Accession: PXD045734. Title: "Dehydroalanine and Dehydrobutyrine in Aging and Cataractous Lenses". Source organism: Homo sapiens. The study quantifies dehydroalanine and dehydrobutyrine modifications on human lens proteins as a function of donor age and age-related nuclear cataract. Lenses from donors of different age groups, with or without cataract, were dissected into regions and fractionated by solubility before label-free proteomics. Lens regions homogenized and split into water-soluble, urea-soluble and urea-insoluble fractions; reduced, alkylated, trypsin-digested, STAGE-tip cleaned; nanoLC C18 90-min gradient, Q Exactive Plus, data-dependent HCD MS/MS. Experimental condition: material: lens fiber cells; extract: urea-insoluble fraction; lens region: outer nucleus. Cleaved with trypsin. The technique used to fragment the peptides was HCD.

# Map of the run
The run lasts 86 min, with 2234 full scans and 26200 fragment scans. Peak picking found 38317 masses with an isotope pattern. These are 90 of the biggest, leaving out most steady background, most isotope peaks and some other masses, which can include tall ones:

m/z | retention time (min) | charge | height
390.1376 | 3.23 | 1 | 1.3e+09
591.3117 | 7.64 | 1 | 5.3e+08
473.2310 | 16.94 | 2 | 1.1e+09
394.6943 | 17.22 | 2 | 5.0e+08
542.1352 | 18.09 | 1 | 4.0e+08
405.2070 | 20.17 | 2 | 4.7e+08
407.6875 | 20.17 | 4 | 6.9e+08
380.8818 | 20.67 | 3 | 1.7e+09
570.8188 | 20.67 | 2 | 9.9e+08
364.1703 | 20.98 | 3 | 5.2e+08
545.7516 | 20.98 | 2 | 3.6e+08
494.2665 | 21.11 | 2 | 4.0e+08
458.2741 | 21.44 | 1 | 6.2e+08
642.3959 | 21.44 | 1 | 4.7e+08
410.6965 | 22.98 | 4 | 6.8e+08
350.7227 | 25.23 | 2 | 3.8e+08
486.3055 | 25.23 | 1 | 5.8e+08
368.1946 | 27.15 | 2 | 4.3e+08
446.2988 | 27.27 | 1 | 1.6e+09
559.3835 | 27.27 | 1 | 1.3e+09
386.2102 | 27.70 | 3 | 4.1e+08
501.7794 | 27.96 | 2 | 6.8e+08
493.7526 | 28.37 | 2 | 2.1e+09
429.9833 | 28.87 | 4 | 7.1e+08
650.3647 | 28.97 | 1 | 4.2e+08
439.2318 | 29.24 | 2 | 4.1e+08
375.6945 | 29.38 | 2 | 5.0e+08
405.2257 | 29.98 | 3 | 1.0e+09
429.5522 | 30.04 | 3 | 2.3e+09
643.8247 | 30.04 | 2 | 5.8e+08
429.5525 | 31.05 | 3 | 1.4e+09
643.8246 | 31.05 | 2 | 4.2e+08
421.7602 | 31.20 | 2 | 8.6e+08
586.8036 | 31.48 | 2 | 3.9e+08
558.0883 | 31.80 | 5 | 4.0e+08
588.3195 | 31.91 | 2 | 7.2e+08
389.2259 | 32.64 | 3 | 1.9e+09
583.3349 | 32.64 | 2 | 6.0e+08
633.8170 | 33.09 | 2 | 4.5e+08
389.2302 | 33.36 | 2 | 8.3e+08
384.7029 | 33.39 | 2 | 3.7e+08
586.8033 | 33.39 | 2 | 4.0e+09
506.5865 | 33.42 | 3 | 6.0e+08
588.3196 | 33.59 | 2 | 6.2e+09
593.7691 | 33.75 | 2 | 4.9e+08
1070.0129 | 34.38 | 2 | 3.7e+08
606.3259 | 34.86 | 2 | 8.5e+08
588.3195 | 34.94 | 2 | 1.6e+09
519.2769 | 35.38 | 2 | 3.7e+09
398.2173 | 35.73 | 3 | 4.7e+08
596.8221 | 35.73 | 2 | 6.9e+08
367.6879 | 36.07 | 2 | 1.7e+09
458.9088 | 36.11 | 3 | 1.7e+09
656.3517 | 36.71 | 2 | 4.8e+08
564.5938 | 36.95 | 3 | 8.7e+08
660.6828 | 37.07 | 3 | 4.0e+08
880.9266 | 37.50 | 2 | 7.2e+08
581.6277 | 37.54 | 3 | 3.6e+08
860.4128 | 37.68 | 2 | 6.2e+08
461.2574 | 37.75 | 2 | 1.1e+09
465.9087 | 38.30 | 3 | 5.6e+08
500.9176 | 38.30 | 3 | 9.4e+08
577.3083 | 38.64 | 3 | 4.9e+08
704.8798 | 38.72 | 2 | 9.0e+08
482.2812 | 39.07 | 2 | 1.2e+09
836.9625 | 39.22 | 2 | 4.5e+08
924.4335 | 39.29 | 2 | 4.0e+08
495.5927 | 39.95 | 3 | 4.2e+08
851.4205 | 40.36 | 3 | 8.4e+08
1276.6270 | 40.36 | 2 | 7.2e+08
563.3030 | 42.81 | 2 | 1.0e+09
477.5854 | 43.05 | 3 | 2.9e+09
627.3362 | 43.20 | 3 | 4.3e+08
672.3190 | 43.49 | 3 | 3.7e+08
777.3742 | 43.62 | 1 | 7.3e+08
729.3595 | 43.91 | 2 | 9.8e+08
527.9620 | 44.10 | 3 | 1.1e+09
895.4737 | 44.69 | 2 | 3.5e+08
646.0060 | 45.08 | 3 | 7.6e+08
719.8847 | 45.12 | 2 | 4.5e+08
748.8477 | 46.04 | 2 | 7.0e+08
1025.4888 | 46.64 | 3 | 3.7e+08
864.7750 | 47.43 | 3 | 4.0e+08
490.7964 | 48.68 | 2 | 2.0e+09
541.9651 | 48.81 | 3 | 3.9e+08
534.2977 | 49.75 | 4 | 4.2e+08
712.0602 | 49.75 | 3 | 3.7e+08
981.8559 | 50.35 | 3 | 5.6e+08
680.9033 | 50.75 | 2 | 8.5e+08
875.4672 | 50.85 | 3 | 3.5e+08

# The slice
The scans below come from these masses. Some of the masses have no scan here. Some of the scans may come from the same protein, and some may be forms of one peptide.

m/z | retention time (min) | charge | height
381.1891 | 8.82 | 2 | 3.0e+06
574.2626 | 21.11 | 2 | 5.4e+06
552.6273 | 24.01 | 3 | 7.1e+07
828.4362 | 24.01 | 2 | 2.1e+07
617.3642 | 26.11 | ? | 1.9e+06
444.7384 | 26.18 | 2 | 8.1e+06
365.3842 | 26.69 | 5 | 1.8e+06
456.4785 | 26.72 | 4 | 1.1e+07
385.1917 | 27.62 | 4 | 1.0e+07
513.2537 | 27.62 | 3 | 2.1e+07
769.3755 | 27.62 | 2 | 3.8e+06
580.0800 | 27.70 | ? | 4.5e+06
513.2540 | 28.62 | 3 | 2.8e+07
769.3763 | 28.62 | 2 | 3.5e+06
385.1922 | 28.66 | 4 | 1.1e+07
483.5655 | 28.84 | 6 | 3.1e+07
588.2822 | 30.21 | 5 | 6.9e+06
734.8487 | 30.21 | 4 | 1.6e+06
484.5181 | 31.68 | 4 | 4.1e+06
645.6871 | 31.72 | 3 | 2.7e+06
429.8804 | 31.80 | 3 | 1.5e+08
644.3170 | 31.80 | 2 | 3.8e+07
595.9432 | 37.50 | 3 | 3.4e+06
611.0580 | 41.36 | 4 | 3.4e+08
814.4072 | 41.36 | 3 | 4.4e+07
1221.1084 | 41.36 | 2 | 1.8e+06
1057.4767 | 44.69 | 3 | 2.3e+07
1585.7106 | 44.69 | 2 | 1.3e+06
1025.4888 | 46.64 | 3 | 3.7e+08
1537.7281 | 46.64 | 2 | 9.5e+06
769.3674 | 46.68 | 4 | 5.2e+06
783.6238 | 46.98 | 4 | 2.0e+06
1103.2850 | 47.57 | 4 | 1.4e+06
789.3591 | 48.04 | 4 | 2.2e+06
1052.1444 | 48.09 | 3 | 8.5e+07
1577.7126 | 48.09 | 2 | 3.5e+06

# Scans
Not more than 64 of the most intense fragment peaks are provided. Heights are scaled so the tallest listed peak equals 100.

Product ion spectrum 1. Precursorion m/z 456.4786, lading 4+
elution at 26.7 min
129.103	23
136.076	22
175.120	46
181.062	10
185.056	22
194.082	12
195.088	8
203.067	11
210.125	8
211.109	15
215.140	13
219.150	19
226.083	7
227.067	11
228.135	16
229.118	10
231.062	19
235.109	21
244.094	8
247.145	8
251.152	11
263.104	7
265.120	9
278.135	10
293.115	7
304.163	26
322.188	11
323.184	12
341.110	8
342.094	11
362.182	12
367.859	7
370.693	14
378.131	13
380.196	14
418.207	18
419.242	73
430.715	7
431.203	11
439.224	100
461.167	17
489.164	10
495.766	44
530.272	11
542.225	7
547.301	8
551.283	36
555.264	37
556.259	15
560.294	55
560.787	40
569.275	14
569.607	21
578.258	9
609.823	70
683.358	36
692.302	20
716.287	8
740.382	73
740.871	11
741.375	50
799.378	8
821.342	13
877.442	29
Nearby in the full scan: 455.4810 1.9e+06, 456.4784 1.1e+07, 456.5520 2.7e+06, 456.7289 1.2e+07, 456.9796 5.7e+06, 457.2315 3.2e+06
Annotated peaks: 175.120 = y(1), 304.163 = y(2), 418.207 = y(3), 555.264 = y(4), 278.135 = y(4)²⁺, 683.358 = y(5), 740.382 = y(6), 370.693 = y(6)²⁺, 877.442 = y(7), 439.224 = y(7)²⁺, 495.766 = y(8)²⁺, 560.294 = y(9)²⁺, 609.823 = y(10)²⁺, 740.871 = y(12)²⁺, 228.135 = b(2), 362.182 = y(6)-NH3²⁺, 430.715 = y(7)-NH3²⁺, 551.283 = y(9)-H2O²⁺, 210.125 = b(2)-H2O, 211.109 = b(2)-NH3, 195.088 = HG internal, 203.067 = DD-CO internal, 219.150 = FV-CO internal, 229.118 = VE internal, 231.062 = DD internal, 235.109 = DF-CO internal, 244.094 = QD internal, 247.145 = FV internal, 251.152 = IH internal, 263.104 = DF internal, 323.184 = HGK internal, 378.131 = DDF internal, 380.196 = EIH internal
Interpretation: VQDDFVEIHGKHNER - 0.99
Protein: Alpha-crystallin A chain (CRYAA, P02489)

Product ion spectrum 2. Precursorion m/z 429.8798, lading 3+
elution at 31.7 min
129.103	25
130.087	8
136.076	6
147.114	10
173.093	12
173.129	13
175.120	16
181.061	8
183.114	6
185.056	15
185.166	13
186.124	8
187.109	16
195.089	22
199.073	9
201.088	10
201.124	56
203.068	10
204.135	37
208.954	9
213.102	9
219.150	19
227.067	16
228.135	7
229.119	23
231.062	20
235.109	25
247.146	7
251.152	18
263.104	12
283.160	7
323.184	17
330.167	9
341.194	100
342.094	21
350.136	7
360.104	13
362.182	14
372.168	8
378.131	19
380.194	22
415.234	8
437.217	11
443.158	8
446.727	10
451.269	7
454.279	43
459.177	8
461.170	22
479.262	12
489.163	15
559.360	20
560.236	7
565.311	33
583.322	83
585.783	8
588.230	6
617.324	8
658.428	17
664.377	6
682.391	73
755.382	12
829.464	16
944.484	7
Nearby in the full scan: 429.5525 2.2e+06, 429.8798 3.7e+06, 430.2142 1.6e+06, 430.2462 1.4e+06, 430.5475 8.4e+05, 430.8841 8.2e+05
Annotated peaks: 147.114 = y(1), 204.135 = y(2), 341.194 = y(3), 454.279 = y(4), 583.322 = y(5), 682.391 = y(6), 829.464 = y(7), 415.234 = y(7)²⁺, 944.484 = y(8), 229.119 = b(2), 459.177 = b(4), 129.103 = y(1)-H2O, 130.087 = y(1)-NH3, 186.124 = y(2)-H2O, 187.109 = y(2)-NH3, 323.184 = y(3)-H2O, 565.311 = y(5)-H2O, 283.160 = y(5)-H2O²⁺, 664.377 = y(6)-H2O, 585.783 = y(10)-H2O²⁺, 588.230 = b(5)-H2O, 201.124 = a(2), 195.089 = HG internal, 203.068 = DD-CO internal, 219.150 = FV-CO internal, 231.062 = DD internal, 235.109 = DF-CO internal, 247.146 = FV internal, 251.152 = IH internal, 263.104 = DF internal, 360.104 = Q[+0.9840]DD internal, 362.182 = EIH-H2O internal, 378.131 = DDF internal, 380.194 = EIH internal, 437.217 = EIHG internal, 479.262 = VEIH internal
Interpretation: VQ[+0.9840]DDFVEIHGK - 0.98
Protein: Alpha-crystallin A chain (CRYAA, P02489)

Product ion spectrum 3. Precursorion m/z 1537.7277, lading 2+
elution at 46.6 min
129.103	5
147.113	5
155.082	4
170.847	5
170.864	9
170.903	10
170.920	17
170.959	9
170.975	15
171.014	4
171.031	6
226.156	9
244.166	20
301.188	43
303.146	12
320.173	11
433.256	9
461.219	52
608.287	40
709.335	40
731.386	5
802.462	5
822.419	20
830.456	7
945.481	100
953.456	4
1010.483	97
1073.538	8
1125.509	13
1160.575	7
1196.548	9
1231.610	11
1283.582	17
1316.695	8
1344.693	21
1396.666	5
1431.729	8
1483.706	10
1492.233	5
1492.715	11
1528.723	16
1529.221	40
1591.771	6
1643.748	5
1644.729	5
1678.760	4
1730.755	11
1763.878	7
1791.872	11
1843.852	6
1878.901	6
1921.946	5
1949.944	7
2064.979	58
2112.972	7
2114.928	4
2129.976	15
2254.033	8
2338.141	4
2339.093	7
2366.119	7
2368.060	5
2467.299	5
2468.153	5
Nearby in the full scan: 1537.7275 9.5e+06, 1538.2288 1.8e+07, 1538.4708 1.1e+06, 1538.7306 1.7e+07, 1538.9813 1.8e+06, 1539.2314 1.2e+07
Annotated peaks: 147.113 = y(1), 244.166 = y(2), 301.188 = y(3), 461.219 = y(4), 608.287 = y(5), 709.335 = y(6), 822.419 = y(7), 953.456 = y(8), 1010.483 = y(9), 1125.509 = y(10), 1196.548 = y(11), 1283.582 = y(12), 1396.666 = y(13), 1483.706 = y(14), 1730.755 = y(16), 1843.852 = y(17), 2129.976 = y(20), 320.173 = b(2), 433.256 = b(3), 731.386 = b(6), 830.456 = b(7), 945.481 = b(8), 1073.538 = b(9), 1160.575 = b(10), 1231.610 = b(11), 1344.693 = b(12), 1431.729 = b(13), 1591.771 = b(14), 1791.872 = b(16), 1878.901 = b(17), 1949.944 = b(18), 2064.979 = b(19), 2366.119 = b(22), 129.103 = y(1)-H2O, 226.156 = y(2)-H2O, 303.146 = b(2)-NH3, 802.462 = a(7), 1316.695 = a(12), 1763.878 = a(16), 1921.946 = a(18), 1528.723 = prec-H2O²⁺, 1529.221 = prec-NH3²⁺, 155.082 = GP internal
Interpretation: YRLPSNVDQSALSC[+57.0215]SLSADGMLTFC[+57.0215]GPK - 0.99
Protein: Alpha-crystallin A chain (CRYAA, P02489)

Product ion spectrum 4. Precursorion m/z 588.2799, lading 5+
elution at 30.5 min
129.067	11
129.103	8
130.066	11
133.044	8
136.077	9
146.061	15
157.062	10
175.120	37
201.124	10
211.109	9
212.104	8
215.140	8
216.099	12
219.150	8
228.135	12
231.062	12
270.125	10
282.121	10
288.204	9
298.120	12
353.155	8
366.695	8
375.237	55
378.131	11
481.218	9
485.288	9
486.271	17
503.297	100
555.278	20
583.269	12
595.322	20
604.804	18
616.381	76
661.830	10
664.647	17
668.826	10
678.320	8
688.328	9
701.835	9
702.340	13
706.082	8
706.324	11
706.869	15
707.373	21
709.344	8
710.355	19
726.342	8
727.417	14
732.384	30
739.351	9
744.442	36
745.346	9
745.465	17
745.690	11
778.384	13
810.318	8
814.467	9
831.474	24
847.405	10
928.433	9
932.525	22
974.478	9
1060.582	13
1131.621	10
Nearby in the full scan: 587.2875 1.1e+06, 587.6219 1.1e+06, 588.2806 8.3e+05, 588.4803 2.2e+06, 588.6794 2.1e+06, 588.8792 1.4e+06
Annotated peaks: 175.120 = y(1), 375.237 = y(3), 595.322 = y(5), 732.384 = y(6), 366.695 = y(6)²⁺, 847.405 = y(7), 688.328 = y(11)²⁺, 745.346 = y(12)²⁺, 664.647 = y(16)³⁺, 702.340 = y(17)³⁺, 778.384 = y(19)³⁺, 228.135 = b(2), 211.109 = b(2)-NH3, 378.131 = DDF internal, 136.077 = immonium Y
Interpretation: VQDDFVEIHGK[+43.0058]HNERQDDHGYISR - 0.35
Protein: Alpha-crystallin A chain (CRYAA, P02489), if the peptide is right

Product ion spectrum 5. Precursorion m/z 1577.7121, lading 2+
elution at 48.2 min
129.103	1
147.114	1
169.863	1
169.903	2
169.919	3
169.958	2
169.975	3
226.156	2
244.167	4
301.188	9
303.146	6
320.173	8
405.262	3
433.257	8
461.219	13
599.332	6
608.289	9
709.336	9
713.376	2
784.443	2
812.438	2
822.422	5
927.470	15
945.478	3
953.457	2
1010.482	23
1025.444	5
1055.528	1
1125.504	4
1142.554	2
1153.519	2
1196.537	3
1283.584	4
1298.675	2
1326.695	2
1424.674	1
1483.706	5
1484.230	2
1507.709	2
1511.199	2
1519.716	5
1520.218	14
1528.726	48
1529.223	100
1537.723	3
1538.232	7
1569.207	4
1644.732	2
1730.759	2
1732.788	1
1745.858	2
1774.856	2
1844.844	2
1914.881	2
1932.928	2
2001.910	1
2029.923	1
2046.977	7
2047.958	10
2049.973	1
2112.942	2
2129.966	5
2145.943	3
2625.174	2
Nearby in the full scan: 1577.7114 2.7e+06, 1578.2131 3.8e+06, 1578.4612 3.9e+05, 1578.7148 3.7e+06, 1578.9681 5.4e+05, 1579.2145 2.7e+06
Against scan 3, the neutral mass is about 79.97 Da heavier. Recurring here: that scan's y(8), y(9), y(10), y(11), y(12), y(14), y(16) and y(20). Moved by the same mass: scan 3's b(8) to 1025.444, b(9) to 1153.519, b(12) to 1424.674, b(18) to 2029.923.
Annotated peaks: 147.114 = y(1), 244.167 = y(2), 301.188 = y(3), 461.219 = y(4), 608.289 = y(5), 709.336 = y(6), 822.422 = y(7), 953.457 = y(8), 1010.482 = y(9), 1125.504 = y(10), 1196.537 = y(11), 1283.584 = y(12), 1483.706 = y(14), 1730.759 = y(16), 1914.881 = y(18), 2001.910 = y(19), 2129.966 = y(20), 320.173 = b(2), 433.257 = b(3), 1025.444 = b(8), 1153.519 = b(9), 1424.674 = b(12), 2029.923 = b(18), 129.103 = y(1)-H2O, 226.156 = y(2)-H2O, 2112.942 = y(20)-NH3, 303.146 = b(2)-NH3, 599.332 = b(5)-H3PO4, 713.376 = b(6)-H3PO4, 812.438 = b(7)-H3PO4, 927.470 = b(8)-H3PO4, 1055.528 = b(9)-H3PO4, 1142.554 = b(10)-H3PO4, 1326.695 = b(12)-H3PO4, 2046.977 = b(19)-H3PO4, 405.262 = a(3), 1528.726 = prec-H3PO4²⁺, 1569.207 = prec-NH3²⁺, 1529.223 = prec-H3PO4²⁺+i
Interpretation: YRLPS[+79.9663]NVDQSALSC[+57.0215]SLSADGMLTFC[+57.0215]GPK - 0.98
Protein: Alpha-crystallin A chain (CRYAA, P02489)

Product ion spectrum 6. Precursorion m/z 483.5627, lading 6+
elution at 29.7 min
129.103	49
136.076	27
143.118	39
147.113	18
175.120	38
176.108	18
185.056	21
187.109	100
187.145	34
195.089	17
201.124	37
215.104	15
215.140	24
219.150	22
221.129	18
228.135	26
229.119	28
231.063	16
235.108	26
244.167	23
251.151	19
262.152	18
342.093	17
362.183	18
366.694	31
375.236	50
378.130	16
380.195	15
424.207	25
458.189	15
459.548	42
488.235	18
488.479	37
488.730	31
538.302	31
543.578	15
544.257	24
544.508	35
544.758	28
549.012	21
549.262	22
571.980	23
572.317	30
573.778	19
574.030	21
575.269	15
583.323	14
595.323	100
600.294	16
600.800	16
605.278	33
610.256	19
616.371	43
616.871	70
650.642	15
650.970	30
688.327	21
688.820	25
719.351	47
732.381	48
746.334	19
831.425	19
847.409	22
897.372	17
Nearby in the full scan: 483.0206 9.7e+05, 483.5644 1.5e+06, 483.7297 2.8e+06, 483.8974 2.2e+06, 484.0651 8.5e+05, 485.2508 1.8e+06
Annotated peaks: 175.120 = y(1), 262.152 = y(2), 375.236 = y(3), 538.302 = y(4), 595.323 = y(5), 732.381 = y(6), 366.694 = y(6)²⁺, 847.409 = y(7), 424.207 = y(7)²⁺, 688.820 = y(11)²⁺, 459.548 = y(11)³⁺, 746.334 = y(12)²⁺, 543.578 = y(13)³⁺, 605.278 = y(15)³⁺, 650.970 = y(16)³⁺, 228.135 = b(2), 458.189 = b(4), 362.183 = EIH-H2O internal, 378.130 = DDF internal, 380.195 = EIH internal, 136.076 = immonium Y
Interpretation: VQDDFVEIHGKHN[+0.9840]ERQ[+0.9840]DDHGYISR - 0.80; alternatively VQ[+0.9840]DDFVEIHGKHN[+0.9840]ERQDDHGYISR - 0.10; alternatively VQDDFVEIHGKHN[+0.9840]ERQDDHGYISR via the M+1 peak - 0.05
Protein: Alpha-crystallin A chain (CRYAA, P02489)

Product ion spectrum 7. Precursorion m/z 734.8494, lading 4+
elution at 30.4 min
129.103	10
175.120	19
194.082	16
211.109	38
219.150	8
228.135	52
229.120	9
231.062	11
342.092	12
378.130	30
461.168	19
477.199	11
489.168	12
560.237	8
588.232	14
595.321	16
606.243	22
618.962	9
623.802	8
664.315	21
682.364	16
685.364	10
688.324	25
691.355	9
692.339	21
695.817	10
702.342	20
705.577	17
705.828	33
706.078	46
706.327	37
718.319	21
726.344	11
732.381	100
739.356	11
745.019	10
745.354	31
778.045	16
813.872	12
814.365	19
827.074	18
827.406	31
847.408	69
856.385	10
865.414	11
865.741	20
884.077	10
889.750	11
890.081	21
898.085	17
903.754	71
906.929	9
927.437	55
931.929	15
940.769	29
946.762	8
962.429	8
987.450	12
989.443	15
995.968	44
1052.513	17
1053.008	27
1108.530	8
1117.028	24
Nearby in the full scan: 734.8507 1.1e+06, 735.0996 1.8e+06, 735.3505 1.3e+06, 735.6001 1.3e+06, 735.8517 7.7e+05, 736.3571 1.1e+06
Against scan 1, the neutral mass is about 1113.48 Da heavier. Shared peaks include scan 1's b(2) and y(1). Shifted by that mass, divided by the ion's charge: that scan's y(6)²⁺ to 927.437 (y(15)²⁺ here), y(7)²⁺ to 995.968 (y(16)²⁺ here), y(8)²⁺ to 1052.513 (y(17)²⁺ here), y(9)²⁺ to 1117.028 (y(18)²⁺ here).
Annotated peaks: 175.120 = y(1), 595.321 = y(5), 732.381 = y(6), 847.408 = y(7), 962.429 = y(8), 623.802 = y(10)²⁺, 688.324 = y(11)²⁺, 813.872 = y(13)²⁺, 927.437 = y(15)²⁺, 995.968 = y(16)²⁺, 664.315 = y(16)³⁺, 1052.513 = y(17)²⁺, 1117.028 = y(18)²⁺, 745.019 = y(18)³⁺, 778.045 = y(19)³⁺, 827.074 = y(20)³⁺, 865.414 = y(21)³⁺, 903.754 = y(22)³⁺, 228.135 = b(2), 987.450 = y(16)-NH3²⁺, 1108.530 = y(18)-NH3²⁺, 211.109 = b(2)-NH3, 588.232 = b(5)-NH3, 229.120 = VE internal, 231.062 = DD internal, 378.130 = DDF internal, 477.199 = DDFV internal, 827.406 = y(20)³⁺+i, 865.741 = y(21)³⁺+i, 1053.008 = y(17)²⁺+i
Interpretation: VQDDFVEIHGK[+42.0106]HNERQDDHGYISR - 0.90
Protein: Alpha-crystallin A chain (CRYAA, P02489)

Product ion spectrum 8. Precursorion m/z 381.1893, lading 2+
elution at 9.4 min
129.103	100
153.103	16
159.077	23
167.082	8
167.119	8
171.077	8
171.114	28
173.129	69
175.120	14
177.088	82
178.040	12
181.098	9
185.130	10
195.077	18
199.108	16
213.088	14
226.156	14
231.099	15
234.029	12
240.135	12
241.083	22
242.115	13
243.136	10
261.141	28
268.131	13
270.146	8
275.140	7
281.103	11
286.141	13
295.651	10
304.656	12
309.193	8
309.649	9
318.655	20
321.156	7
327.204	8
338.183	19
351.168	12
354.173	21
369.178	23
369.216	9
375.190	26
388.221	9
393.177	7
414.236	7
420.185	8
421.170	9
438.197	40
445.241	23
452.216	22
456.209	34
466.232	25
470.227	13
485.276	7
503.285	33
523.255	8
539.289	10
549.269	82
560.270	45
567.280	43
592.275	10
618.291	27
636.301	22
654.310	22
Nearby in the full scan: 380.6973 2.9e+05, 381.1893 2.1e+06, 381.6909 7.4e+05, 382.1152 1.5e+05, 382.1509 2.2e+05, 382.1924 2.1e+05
Annotated peaks: 177.088 = y(2), 375.190 = y(4), 503.285 = y(5), 159.077 = y(2)-H2O, 485.276 = y(5)-H2O, 243.136 = y(5)-H2O²⁺, 241.083 = b(2)-H2O, 369.178 = b(3)-H2O, 466.232 = b(4)-H2O, 567.280 = b(5)-H2O, 654.310 = b(6)-H2O, 231.099 = a(2), 268.131 = PTS-H2O internal, 286.141 = PTS internal, 309.193 = KPT-H2O internal, 327.204 = KPT internal, 414.236 = KPTS internal
Interpretation: EEKPTSA - 0.95
Protein: Alpha-crystallin A chain (CRYAA, P02489)

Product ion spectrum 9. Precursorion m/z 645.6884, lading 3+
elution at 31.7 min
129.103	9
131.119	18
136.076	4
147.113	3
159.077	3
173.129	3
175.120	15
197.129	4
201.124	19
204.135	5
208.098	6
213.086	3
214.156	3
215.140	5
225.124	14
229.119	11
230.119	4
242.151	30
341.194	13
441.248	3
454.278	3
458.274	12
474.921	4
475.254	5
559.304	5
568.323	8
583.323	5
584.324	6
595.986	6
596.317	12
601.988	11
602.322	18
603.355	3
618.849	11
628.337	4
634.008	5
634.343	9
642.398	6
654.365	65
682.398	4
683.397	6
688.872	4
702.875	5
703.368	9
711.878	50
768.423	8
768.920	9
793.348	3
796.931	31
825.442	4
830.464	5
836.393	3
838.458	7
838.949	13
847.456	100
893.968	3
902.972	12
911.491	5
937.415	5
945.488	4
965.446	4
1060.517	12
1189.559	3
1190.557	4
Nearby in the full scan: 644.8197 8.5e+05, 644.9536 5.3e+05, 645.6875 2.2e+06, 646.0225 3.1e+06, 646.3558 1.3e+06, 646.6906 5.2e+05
Annotated peaks: 175.120 = y(1), 458.274 = y(4), 642.398 = y(6), 568.323 = y(10)²⁺, 618.849 = y(11)²⁺, 654.365 = y(12)²⁺, 711.878 = y(13)²⁺, 768.423 = y(14)²⁺, 796.931 = y(15)²⁺, 847.456 = y(16)²⁺, 911.491 = y(17)²⁺, 242.151 = b(2), 628.337 = b(6), 441.248 = y(4)-NH3, 702.875 = y(13)-H2O²⁺, 703.368 = y(13)-NH3²⁺, 838.458 = y(16)-H2O²⁺, 838.949 = y(16)-NH3²⁺, 902.972 = y(17)-NH3²⁺, 225.124 = b(2)-NH3, 214.156 = a(2), 159.077 = TG internal, 197.129 = PV internal, 201.124 = LD-CO internal, 229.119 = LD internal, 768.920 = y(14)²⁺+i
Interpretation: IQTGLDATHAERAIPVSR - 0.99
Protein: Alpha-crystallin A chain (CRYAA, P02489)

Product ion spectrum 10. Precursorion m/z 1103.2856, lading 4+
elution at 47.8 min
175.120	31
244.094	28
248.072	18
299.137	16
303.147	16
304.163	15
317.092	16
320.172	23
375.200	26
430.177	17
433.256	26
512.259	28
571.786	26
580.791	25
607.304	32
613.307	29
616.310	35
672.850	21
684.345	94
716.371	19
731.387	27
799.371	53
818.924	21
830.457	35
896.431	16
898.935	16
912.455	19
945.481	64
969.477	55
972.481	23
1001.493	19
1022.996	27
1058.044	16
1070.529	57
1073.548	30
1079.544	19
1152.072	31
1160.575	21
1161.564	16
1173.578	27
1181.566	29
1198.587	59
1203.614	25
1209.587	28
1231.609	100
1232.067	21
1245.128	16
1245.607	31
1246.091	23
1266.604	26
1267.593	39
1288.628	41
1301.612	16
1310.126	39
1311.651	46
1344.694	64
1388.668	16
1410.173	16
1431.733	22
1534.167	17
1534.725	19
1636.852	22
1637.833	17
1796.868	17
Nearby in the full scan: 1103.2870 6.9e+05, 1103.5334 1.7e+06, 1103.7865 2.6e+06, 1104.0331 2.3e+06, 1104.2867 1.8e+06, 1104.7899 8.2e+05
Against scan 3, the neutral mass is about 1335.67 Da heavier. Recurring here: scan 3's b(6), b(7), b(8), b(9), b(10), b(11), b(12) and b(13). Moved by the same mass: that scan's y(3) to 1636.852 (y(15) here), y(4) to 1796.868 (y(16) here).
Annotated peaks: 175.120 = y(1), 304.163 = y(2), 375.200 = y(3), 512.259 = y(4), 613.307 = y(5), 684.345 = y(6), 799.371 = y(7), 912.455 = y(8), 969.477 = y(9), 1070.529 = y(10), 1198.587 = y(11), 1311.651 = y(12), 1636.852 = y(15), 818.924 = y(15)²⁺, 1796.868 = y(16), 898.935 = y(16)²⁺, 972.481 = y(17)²⁺, 1022.996 = y(18)²⁺, 1079.544 = y(19)²⁺, 1173.578 = y(21)²⁺, 1266.604 = y(23)²⁺, 1310.126 = y(24)²⁺, 1410.173 = y(26)²⁺, 320.172 = b(2), 433.256 = b(3), 731.387 = b(6), 830.457 = b(7), 945.481 = b(8), 1073.548 = b(9), 1160.575 = b(10), 580.791 = b(10)²⁺, 1231.609 = b(11), 616.310 = b(11)²⁺, 1344.694 = b(12), 672.850 = b(12)²⁺, 1431.733 = b(13), 716.371 = b(13)²⁺, 896.431 = b(16)²⁺, 1181.566 = y(11)-NH3, 1301.612 = y(24)-NH3²⁺, 303.147 = b(2)-NH3, 571.786 = b(10)-H2O²⁺, 607.304 = b(11)-H2O²⁺, 1203.614 = a(11), 244.094 = DQ internal, 248.072 = SC[+57.0215] internal, 299.137 = PSN internal
Interpretation: YRLPSNVDQSALSC[+57.0215]SLSADGMLTFC[+57.0215]GPK[+43.0058]IQTGLDATHAER - 0.90
Protein: Alpha-crystallin A chain (CRYAA, P02489)

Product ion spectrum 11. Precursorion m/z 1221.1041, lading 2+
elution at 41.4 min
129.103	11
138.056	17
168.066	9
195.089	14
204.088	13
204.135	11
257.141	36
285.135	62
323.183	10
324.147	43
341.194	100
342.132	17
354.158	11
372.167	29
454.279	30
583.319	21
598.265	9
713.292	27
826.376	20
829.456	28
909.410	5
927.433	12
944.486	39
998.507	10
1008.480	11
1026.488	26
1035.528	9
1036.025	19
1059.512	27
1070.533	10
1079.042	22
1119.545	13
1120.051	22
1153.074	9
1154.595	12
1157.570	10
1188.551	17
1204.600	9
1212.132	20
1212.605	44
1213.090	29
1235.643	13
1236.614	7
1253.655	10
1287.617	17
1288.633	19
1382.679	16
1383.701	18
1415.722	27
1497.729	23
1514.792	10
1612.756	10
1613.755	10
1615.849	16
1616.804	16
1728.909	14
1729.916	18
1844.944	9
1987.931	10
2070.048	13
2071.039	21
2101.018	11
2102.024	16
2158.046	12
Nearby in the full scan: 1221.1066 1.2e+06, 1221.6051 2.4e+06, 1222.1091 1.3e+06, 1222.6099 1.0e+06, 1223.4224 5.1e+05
Relative to scan 2, this peptide measures about 1153.58 Da heavier. Recurring here: that scan's y(2), y(3), y(4), y(5), y(7) and y(8). Moved by the same mass: that scan's b(4) to 1612.756 (b(14) here).
Annotated peaks: 204.135 = y(2), 341.194 = y(3), 454.279 = y(4), 583.319 = y(5), 829.456 = y(7), 944.486 = y(8), 1059.512 = y(9), 1188.551 = y(10), 1287.617 = y(11), 1415.722 = y(12), 1514.792 = y(13), 1615.849 = y(14), 1728.909 = y(15), 2070.048 = y(18), 1035.528 = y(18)²⁺, 1079.042 = y(19)²⁺, 285.135 = b(2), 372.167 = b(3), 598.265 = b(5), 713.292 = b(6), 826.376 = b(7), 927.433 = b(8), 1026.488 = b(9), 1154.595 = b(10), 1253.655 = b(11), 1497.729 = b(13), 1612.756 = b(14), 1987.931 = b(17), 2101.018 = b(18), 1119.545 = b(19)²⁺, 129.103 = y(1)-H2O, 323.183 = y(3)-H2O, 1070.533 = y(19)-NH3²⁺, 354.158 = b(3)-H2O, 909.410 = b(8)-H2O, 1008.480 = b(9)-H2O, 1235.643 = b(11)-H2O, 257.141 = a(2), 1212.605 = prec-NH3²⁺, 195.089 = HG internal, 342.132 = PED internal, 1036.025 = y(18)²⁺+i, 1120.051 = b(19)²⁺+i, 1613.755 = b(14)+i, 1729.916 = y(15)+i, 2071.039 = y(18)+i, 2102.024 = b(18)+i
Interpretation: HFSPEDLTVKVQ[+0.9840]DDFVEIHGK - 0.99
Protein: Alpha-crystallin A chain (CRYAA, P02489)

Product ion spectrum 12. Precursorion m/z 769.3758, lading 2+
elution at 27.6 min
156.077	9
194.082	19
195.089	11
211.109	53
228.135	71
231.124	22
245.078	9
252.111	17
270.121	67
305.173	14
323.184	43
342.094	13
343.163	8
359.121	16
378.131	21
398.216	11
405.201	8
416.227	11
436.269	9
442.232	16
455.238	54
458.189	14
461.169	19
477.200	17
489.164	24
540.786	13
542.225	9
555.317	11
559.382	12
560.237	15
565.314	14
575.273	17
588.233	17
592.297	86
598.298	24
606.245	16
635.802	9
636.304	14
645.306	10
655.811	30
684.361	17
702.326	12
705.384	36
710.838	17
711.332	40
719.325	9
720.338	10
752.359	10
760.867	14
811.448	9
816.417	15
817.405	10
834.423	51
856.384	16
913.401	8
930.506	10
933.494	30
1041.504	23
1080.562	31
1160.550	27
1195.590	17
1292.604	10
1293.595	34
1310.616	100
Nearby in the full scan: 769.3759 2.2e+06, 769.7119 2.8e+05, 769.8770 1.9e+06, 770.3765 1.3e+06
Relative to scan 1, this peptide measures about 285.15 Da lighter. Shared peaks include scan 1's b(2). Moved by the same mass, divided by the ion's charge: that scan's y(4) to 270.121 (y(2) here), y(5) to 398.216 (y(3) here), y(6) to 455.238 (y(4) here), y(7) to 592.297 (y(5) here), y(12)²⁺ to 598.298 (y(10)²⁺ here).
Annotated peaks: 270.121 = y(2), 398.216 = y(3), 455.238 = y(4), 592.297 = y(5), 705.384 = y(6), 834.423 = y(7), 933.494 = y(8), 1080.562 = y(9), 540.786 = y(9)²⁺, 1195.590 = y(10), 598.298 = y(10)²⁺, 1310.616 = y(11), 655.811 = y(11)²⁺, 228.135 = b(2), 343.163 = b(3), 458.189 = b(4), 252.111 = y(2)-H2O, 575.273 = y(5)-NH3, 816.417 = y(7)-H2O, 817.405 = y(7)-NH3, 1292.604 = y(11)-H2O, 1293.595 = y(11)-NH3, 710.838 = y(12)-H2O²⁺, 711.332 = y(12)-NH3²⁺, 211.109 = b(2)-NH3, 588.233 = b(5)-NH3, 760.867 = prec-NH3²⁺, 195.089 = HG internal, 323.184 = HGK internal, 359.121 = QDD internal, 378.131 = DDF internal, 436.269 = IHGK internal, 477.200 = DDFV internal
Interpretation: VQDDFVEIHGKHN - 0.99
Protein: Alpha-crystallin A chain (CRYAA, P02489)

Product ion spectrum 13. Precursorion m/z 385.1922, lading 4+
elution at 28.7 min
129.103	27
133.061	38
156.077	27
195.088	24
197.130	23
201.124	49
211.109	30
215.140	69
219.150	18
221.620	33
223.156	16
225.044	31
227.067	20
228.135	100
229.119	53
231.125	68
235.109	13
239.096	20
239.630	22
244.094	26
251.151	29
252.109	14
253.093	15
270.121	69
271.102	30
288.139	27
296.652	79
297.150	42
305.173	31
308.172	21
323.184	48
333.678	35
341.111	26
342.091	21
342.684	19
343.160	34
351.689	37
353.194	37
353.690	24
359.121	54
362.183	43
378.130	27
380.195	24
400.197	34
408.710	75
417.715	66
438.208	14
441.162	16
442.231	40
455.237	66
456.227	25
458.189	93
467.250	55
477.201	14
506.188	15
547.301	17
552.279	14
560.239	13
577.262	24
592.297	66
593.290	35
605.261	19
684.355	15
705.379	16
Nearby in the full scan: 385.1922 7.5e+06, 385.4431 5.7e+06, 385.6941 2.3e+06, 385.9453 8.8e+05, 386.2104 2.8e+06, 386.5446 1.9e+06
The same neutral mass as scan 12, in a different charge state. The peaks in common include that scan's b(2), b(3), b(4), y(2), y(4), y(5) and y(6).
Annotated peaks: 133.061 = y(1), 270.121 = y(2), 455.237 = y(4), 592.297 = y(5), 296.652 = y(5)²⁺, 705.379 = y(6), 353.194 = y(6)²⁺, 417.715 = y(7)²⁺, 467.250 = y(8)²⁺, 228.135 = b(2), 343.160 = b(3), 458.189 = b(4), 605.261 = b(5), 252.109 = y(2)-H2O, 253.093 = y(2)-NH3, 438.208 = y(4)-NH3, 288.139 = y(5)-NH3²⁺, 408.710 = y(7)-H2O²⁺, 211.109 = b(2)-NH3, 441.162 = b(4)-NH3, 577.262 = a(5), 195.088 = HG internal, 201.124 = VE-CO internal, 223.156 = IH-CO internal, 229.119 = VE internal, 244.094 = QD internal, 251.151 = IH internal, 308.172 = IHG internal, 323.184 = HGK internal, 359.121 = QDD internal, 362.183 = EIH-H2O internal, 378.130 = DDF internal, 380.195 = EIH internal, 477.201 = DDFV internal, 506.188 = QDDF internal
Interpretation: VQDDFVEIHGKHN - 0.99
Protein: Alpha-crystallin A chain (CRYAA, P02489)

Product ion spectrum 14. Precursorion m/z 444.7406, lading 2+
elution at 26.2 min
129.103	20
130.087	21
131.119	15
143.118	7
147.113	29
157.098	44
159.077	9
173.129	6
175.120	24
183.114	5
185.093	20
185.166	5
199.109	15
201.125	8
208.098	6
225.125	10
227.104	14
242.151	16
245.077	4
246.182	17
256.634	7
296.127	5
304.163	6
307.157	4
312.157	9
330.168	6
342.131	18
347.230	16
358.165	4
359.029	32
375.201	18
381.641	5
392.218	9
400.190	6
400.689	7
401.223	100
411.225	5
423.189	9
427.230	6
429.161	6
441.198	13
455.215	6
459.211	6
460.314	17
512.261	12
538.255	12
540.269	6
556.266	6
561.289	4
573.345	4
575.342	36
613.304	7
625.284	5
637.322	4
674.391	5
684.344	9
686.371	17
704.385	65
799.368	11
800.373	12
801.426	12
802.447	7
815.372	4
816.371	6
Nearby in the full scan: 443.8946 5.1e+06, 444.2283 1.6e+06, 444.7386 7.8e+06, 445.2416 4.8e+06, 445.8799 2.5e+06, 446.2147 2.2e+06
Annotated peaks: 147.113 = y(1), 246.182 = y(2), 347.230 = y(3), 460.314 = y(4), 575.342 = y(5), 704.385 = y(6), 401.223 = y(7)²⁺, 185.093 = b(2), 429.161 = b(4), 129.103 = y(1)-H2O, 130.087 = y(1)-NH3, 686.371 = y(6)-H2O, 392.218 = y(7)-H2O²⁺, 296.127 = b(3)-H2O, 625.284 = b(6)-H2O, 157.098 = a(2), 173.129 = TV-CO internal, 183.114 = TV-H2O internal, 199.109 = PE-CO internal, 201.125 = TV internal, 227.104 = PE internal, 245.077 = ED internal, 312.157 = DLT-H2O internal, 330.168 = DLT internal, 342.131 = PED internal, 358.165 = EDL internal, 455.215 = PEDL internal, 459.211 = EDLT internal, 556.266 = PEDLT internal
Interpretation: SPEDLTVK - 0.99
Protein: Alpha-crystallin A chain (CRYAA, P02489)

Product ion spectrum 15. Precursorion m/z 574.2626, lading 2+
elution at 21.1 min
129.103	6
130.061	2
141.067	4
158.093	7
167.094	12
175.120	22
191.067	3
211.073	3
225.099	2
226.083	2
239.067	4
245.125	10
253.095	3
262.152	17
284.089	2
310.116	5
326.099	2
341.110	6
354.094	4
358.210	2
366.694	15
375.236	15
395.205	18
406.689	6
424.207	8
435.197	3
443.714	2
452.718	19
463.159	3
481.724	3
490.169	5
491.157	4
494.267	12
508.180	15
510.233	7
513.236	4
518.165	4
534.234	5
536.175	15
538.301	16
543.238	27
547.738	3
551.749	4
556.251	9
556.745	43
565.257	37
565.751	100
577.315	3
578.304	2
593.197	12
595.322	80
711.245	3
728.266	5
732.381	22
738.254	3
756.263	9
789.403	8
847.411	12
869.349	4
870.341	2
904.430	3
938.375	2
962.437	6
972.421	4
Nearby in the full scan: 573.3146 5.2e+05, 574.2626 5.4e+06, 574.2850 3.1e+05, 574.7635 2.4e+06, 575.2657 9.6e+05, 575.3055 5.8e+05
Relative to scan 7, the neutral mass is about 1788.86 Da lighter. The peaks in common include that scan's y(1), y(5), y(6), y(7) and y(8).
Annotated peaks: 175.120 = y(1), 262.152 = y(2), 375.236 = y(3), 538.301 = y(4), 595.322 = y(5), 732.381 = y(6), 366.694 = y(6)²⁺, 847.411 = y(7), 424.207 = y(7)²⁺, 962.437 = y(8), 481.724 = y(8)²⁺, 245.125 = y(2)-NH3, 358.210 = y(3)-NH3, 577.315 = y(5)-H2O, 284.089 = b(2)-NH3, 536.175 = b(4)-NH3, 593.197 = b(5)-NH3, 756.263 = b(6)-NH3, 869.349 = b(7)-NH3, 158.093 = a(1), 565.257 = prec-H2O²⁺, 565.751 = prec-NH3²⁺, 225.099 = DH-CO internal, 253.095 = DH internal, 310.116 = DHG internal
Interpretation: [+57.0215]-QDDHGYISR - 0.50; alternatively QDDH[+57.0215]GYISR - 0.20
Positional isomers that this scan does not fully resolve.
Protein: Alpha-crystallin A chain (CRYAA, P02489), if the peptide is right

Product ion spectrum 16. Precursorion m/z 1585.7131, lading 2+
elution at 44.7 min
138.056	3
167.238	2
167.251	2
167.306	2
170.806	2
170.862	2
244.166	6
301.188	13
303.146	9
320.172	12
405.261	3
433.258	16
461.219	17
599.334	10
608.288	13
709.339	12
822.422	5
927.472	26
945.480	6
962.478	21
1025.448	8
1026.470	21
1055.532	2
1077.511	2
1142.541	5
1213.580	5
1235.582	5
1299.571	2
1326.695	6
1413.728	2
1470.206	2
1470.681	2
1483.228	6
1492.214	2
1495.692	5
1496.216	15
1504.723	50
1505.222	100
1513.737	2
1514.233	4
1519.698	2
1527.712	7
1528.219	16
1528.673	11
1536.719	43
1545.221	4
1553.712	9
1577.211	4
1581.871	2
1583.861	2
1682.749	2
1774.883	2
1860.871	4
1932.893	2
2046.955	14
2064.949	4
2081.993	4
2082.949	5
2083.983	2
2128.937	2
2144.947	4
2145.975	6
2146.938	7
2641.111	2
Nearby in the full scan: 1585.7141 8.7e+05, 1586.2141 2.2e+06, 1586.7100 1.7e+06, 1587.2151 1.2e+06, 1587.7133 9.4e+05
Against scan 5, this peptide measures about 16.00 Da heavier. Shared peaks include that scan's b(3), b(8), y(2), y(3), y(4), y(5), y(6) and y(7). Shifted by that mass: that scan's y(9) to 1026.470, y(12) to 1299.571, y(20) to 2145.975.
Annotated peaks: 244.166 = y(2), 301.188 = y(3), 461.219 = y(4), 608.288 = y(5), 709.339 = y(6), 822.422 = y(7), 1026.470 = y(9), 1299.571 = y(12), 2145.975 = y(20), 2641.111 = y(24), 320.172 = b(2), 433.258 = b(3), 1025.448 = b(8), 2144.947 = b(19), 962.478 = y(9)-CH4SO, 1077.511 = y(10)-CH4SO, 1235.582 = y(12)-CH4SO, 1682.749 = y(16)-CH4SO, 2128.937 = y(20)-NH3, 303.146 = b(2)-NH3, 599.334 = b(5)-H3PO4, 927.472 = b(8)-H3PO4, 1055.532 = b(9)-H3PO4, 1326.695 = b(12)-H3PO4, 1413.728 = b(13)-H3PO4, 2046.955 = b(19)-H3PO4, 405.261 = a(3), 1536.719 = prec-H3PO4²⁺, 1553.712 = prec-CH4SO²⁺
Interpretation: YRLPS[+79.9663]NVDQSALSC[+57.0215]SLSADGM[+15.9949]LTFC[+57.0215]GPK - 0.98
Protein: Alpha-crystallin A chain (CRYAA, P02489)

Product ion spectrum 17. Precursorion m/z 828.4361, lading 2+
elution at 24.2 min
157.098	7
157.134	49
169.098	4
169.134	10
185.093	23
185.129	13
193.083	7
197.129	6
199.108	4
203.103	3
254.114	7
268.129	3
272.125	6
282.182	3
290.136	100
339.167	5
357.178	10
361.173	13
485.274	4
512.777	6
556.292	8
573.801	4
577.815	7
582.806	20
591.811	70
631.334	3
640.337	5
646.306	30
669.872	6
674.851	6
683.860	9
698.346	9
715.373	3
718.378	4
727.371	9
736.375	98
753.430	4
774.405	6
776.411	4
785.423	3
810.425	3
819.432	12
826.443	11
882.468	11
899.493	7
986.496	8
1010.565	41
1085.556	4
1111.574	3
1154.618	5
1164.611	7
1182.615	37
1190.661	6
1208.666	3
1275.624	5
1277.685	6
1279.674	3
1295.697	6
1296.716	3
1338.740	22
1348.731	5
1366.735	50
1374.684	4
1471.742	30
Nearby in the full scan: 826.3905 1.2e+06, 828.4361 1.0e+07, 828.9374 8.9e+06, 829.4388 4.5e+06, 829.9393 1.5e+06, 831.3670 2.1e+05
Annotated peaks: 193.083 = y(2), 290.136 = y(3), 361.173 = y(4), 646.306 = y(7), 774.405 = y(8), 1275.624 = y(12), 1374.684 = y(13), 1471.742 = y(14), 736.375 = y(14)²⁺, 185.129 = b(2), 282.182 = b(3), 753.430 = b(7), 882.468 = b(8), 1010.565 = b(9), 1208.666 = b(11), 1295.697 = b(12), 1366.735 = b(13), 272.125 = y(3)-H2O, 727.371 = y(14)-H2O²⁺, 1190.661 = b(11)-H2O, 1277.685 = b(12)-H2O, 1348.731 = b(13)-H2O, 157.134 = a(2), 1338.740 = a(13), 819.432 = prec-H2O²⁺, 157.098 = PS-CO internal, 169.098 = AP internal, 169.134 = PV-CO internal, 185.093 = PS internal, 197.129 = PV internal, 199.108 = PT internal, 357.178 = PTSA internal, 698.346 = PVSREE internal
Interpretation: AIPVSREEKPTSAPSS - 0.99
Protein: Alpha-crystallin A chain (CRYAA, P02489)

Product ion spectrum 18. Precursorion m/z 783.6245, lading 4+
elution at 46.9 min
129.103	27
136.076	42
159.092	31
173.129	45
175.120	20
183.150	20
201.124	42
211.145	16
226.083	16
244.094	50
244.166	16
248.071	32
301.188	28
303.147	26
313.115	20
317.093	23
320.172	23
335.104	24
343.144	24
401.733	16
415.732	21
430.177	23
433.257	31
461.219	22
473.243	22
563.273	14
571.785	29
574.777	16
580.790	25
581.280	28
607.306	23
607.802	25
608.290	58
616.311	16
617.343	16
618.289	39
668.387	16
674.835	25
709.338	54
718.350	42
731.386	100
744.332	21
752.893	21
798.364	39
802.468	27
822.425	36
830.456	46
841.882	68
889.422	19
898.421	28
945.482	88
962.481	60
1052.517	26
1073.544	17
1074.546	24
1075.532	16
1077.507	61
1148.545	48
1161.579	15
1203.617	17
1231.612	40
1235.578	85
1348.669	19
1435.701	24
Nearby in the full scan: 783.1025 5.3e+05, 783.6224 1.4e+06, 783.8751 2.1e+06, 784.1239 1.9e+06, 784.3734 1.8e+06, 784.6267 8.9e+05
Annotated peaks: -
Interpretation: unassigned

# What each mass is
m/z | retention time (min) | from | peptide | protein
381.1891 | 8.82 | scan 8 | EEKPTSA | CRYAA
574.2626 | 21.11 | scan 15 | [+57.0215]-QDDHGYISR (uncertain) | CRYAA, if the peptide is right
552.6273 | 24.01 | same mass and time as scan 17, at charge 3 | AIPVSREEKPTSAPSS | CRYAA
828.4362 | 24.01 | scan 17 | AIPVSREEKPTSAPSS | CRYAA
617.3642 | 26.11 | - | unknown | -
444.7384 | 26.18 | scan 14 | SPEDLTVK | CRYAA
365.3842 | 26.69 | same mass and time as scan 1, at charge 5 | VQDDFVEIHGKHNER | CRYAA
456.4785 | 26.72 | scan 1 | VQDDFVEIHGKHNER | CRYAA
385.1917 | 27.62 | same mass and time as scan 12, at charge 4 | VQDDFVEIHGKHN | CRYAA
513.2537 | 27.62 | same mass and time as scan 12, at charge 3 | VQDDFVEIHGKHN | CRYAA
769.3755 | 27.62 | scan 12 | VQDDFVEIHGKHN | CRYAA
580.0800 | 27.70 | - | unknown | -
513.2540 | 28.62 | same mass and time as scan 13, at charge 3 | VQDDFVEIHGKHN | CRYAA
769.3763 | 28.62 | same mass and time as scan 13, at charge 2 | VQDDFVEIHGKHN | CRYAA
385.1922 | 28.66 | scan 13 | VQDDFVEIHGKHN | CRYAA
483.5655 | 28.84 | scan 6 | VQDDFVEIHGKHN[+0.9840]ERQ[+0.9840]DDHGYISR (modification uncertain) | CRYAA
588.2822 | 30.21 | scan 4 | VQDDFVEIHGK[+43.0058]HNERQDDHGYISR (only a guess) | CRYAA, if the peptide is right
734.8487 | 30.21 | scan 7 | VQDDFVEIHGK[+42.0106]HNERQDDHGYISR | CRYAA
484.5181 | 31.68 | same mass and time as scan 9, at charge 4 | IQTGLDATHAERAIPVSR | CRYAA
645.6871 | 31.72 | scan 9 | IQTGLDATHAERAIPVSR | CRYAA
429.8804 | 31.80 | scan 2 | VQ[+0.9840]DDFVEIHGK | CRYAA
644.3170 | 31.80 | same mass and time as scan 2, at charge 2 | VQ[+0.9840]DDFVEIHGK | CRYAA
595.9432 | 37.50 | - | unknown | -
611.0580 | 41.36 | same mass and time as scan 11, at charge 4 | HFSPEDLTVKVQ[+0.9840]DDFVEIHGK | CRYAA
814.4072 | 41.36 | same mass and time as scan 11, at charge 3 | HFSPEDLTVKVQ[+0.9840]DDFVEIHGK | CRYAA
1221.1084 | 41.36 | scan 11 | HFSPEDLTVKVQ[+0.9840]DDFVEIHGK | CRYAA
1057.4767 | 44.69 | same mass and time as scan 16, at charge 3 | YRLPS[+79.9663]NVDQSALSC[+57.0215]SLSADGM[+15.9949]LTFC[+57.0215]GPK | CRYAA
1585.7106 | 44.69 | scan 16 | YRLPS[+79.9663]NVDQSALSC[+57.0215]SLSADGM[+15.9949]LTFC[+57.0215]GPK | CRYAA
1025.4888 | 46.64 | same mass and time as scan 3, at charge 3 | YRLPSNVDQSALSC[+57.0215]SLSADGMLTFC[+57.0215]GPK | CRYAA
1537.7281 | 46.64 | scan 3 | YRLPSNVDQSALSC[+57.0215]SLSADGMLTFC[+57.0215]GPK | CRYAA
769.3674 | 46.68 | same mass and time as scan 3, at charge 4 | YRLPSNVDQSALSC[+57.0215]SLSADGMLTFC[+57.0215]GPK | CRYAA
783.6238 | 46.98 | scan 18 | unknown | -
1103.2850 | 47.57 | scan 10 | YRLPSNVDQSALSC[+57.0215]SLSADGMLTFC[+57.0215]GPK[+43.0058]IQTGLDATHAER | CRYAA
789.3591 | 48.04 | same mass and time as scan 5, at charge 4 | YRLPS[+79.9663]NVDQSALSC[+57.0215]SLSADGMLTFC[+57.0215]GPK | CRYAA
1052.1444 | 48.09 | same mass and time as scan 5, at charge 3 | YRLPS[+79.9663]NVDQSALSC[+57.0215]SLSADGMLTFC[+57.0215]GPK | CRYAA
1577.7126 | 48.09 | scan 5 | YRLPS[+79.9663]NVDQSALSC[+57.0215]SLSADGMLTFC[+57.0215]GPK | CRYAA

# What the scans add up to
- Scans 1, 2, 3, 5, 6, 7, 8, 9, 10, 11, 12, 13, 14, 16 and 17: 11 peptides of Alpha-crystallin A chain (CRYAA, P02489). These scans cover residues 79-112 and 118-173 of its 173 residues. Scans 4 and 15 may belong here too.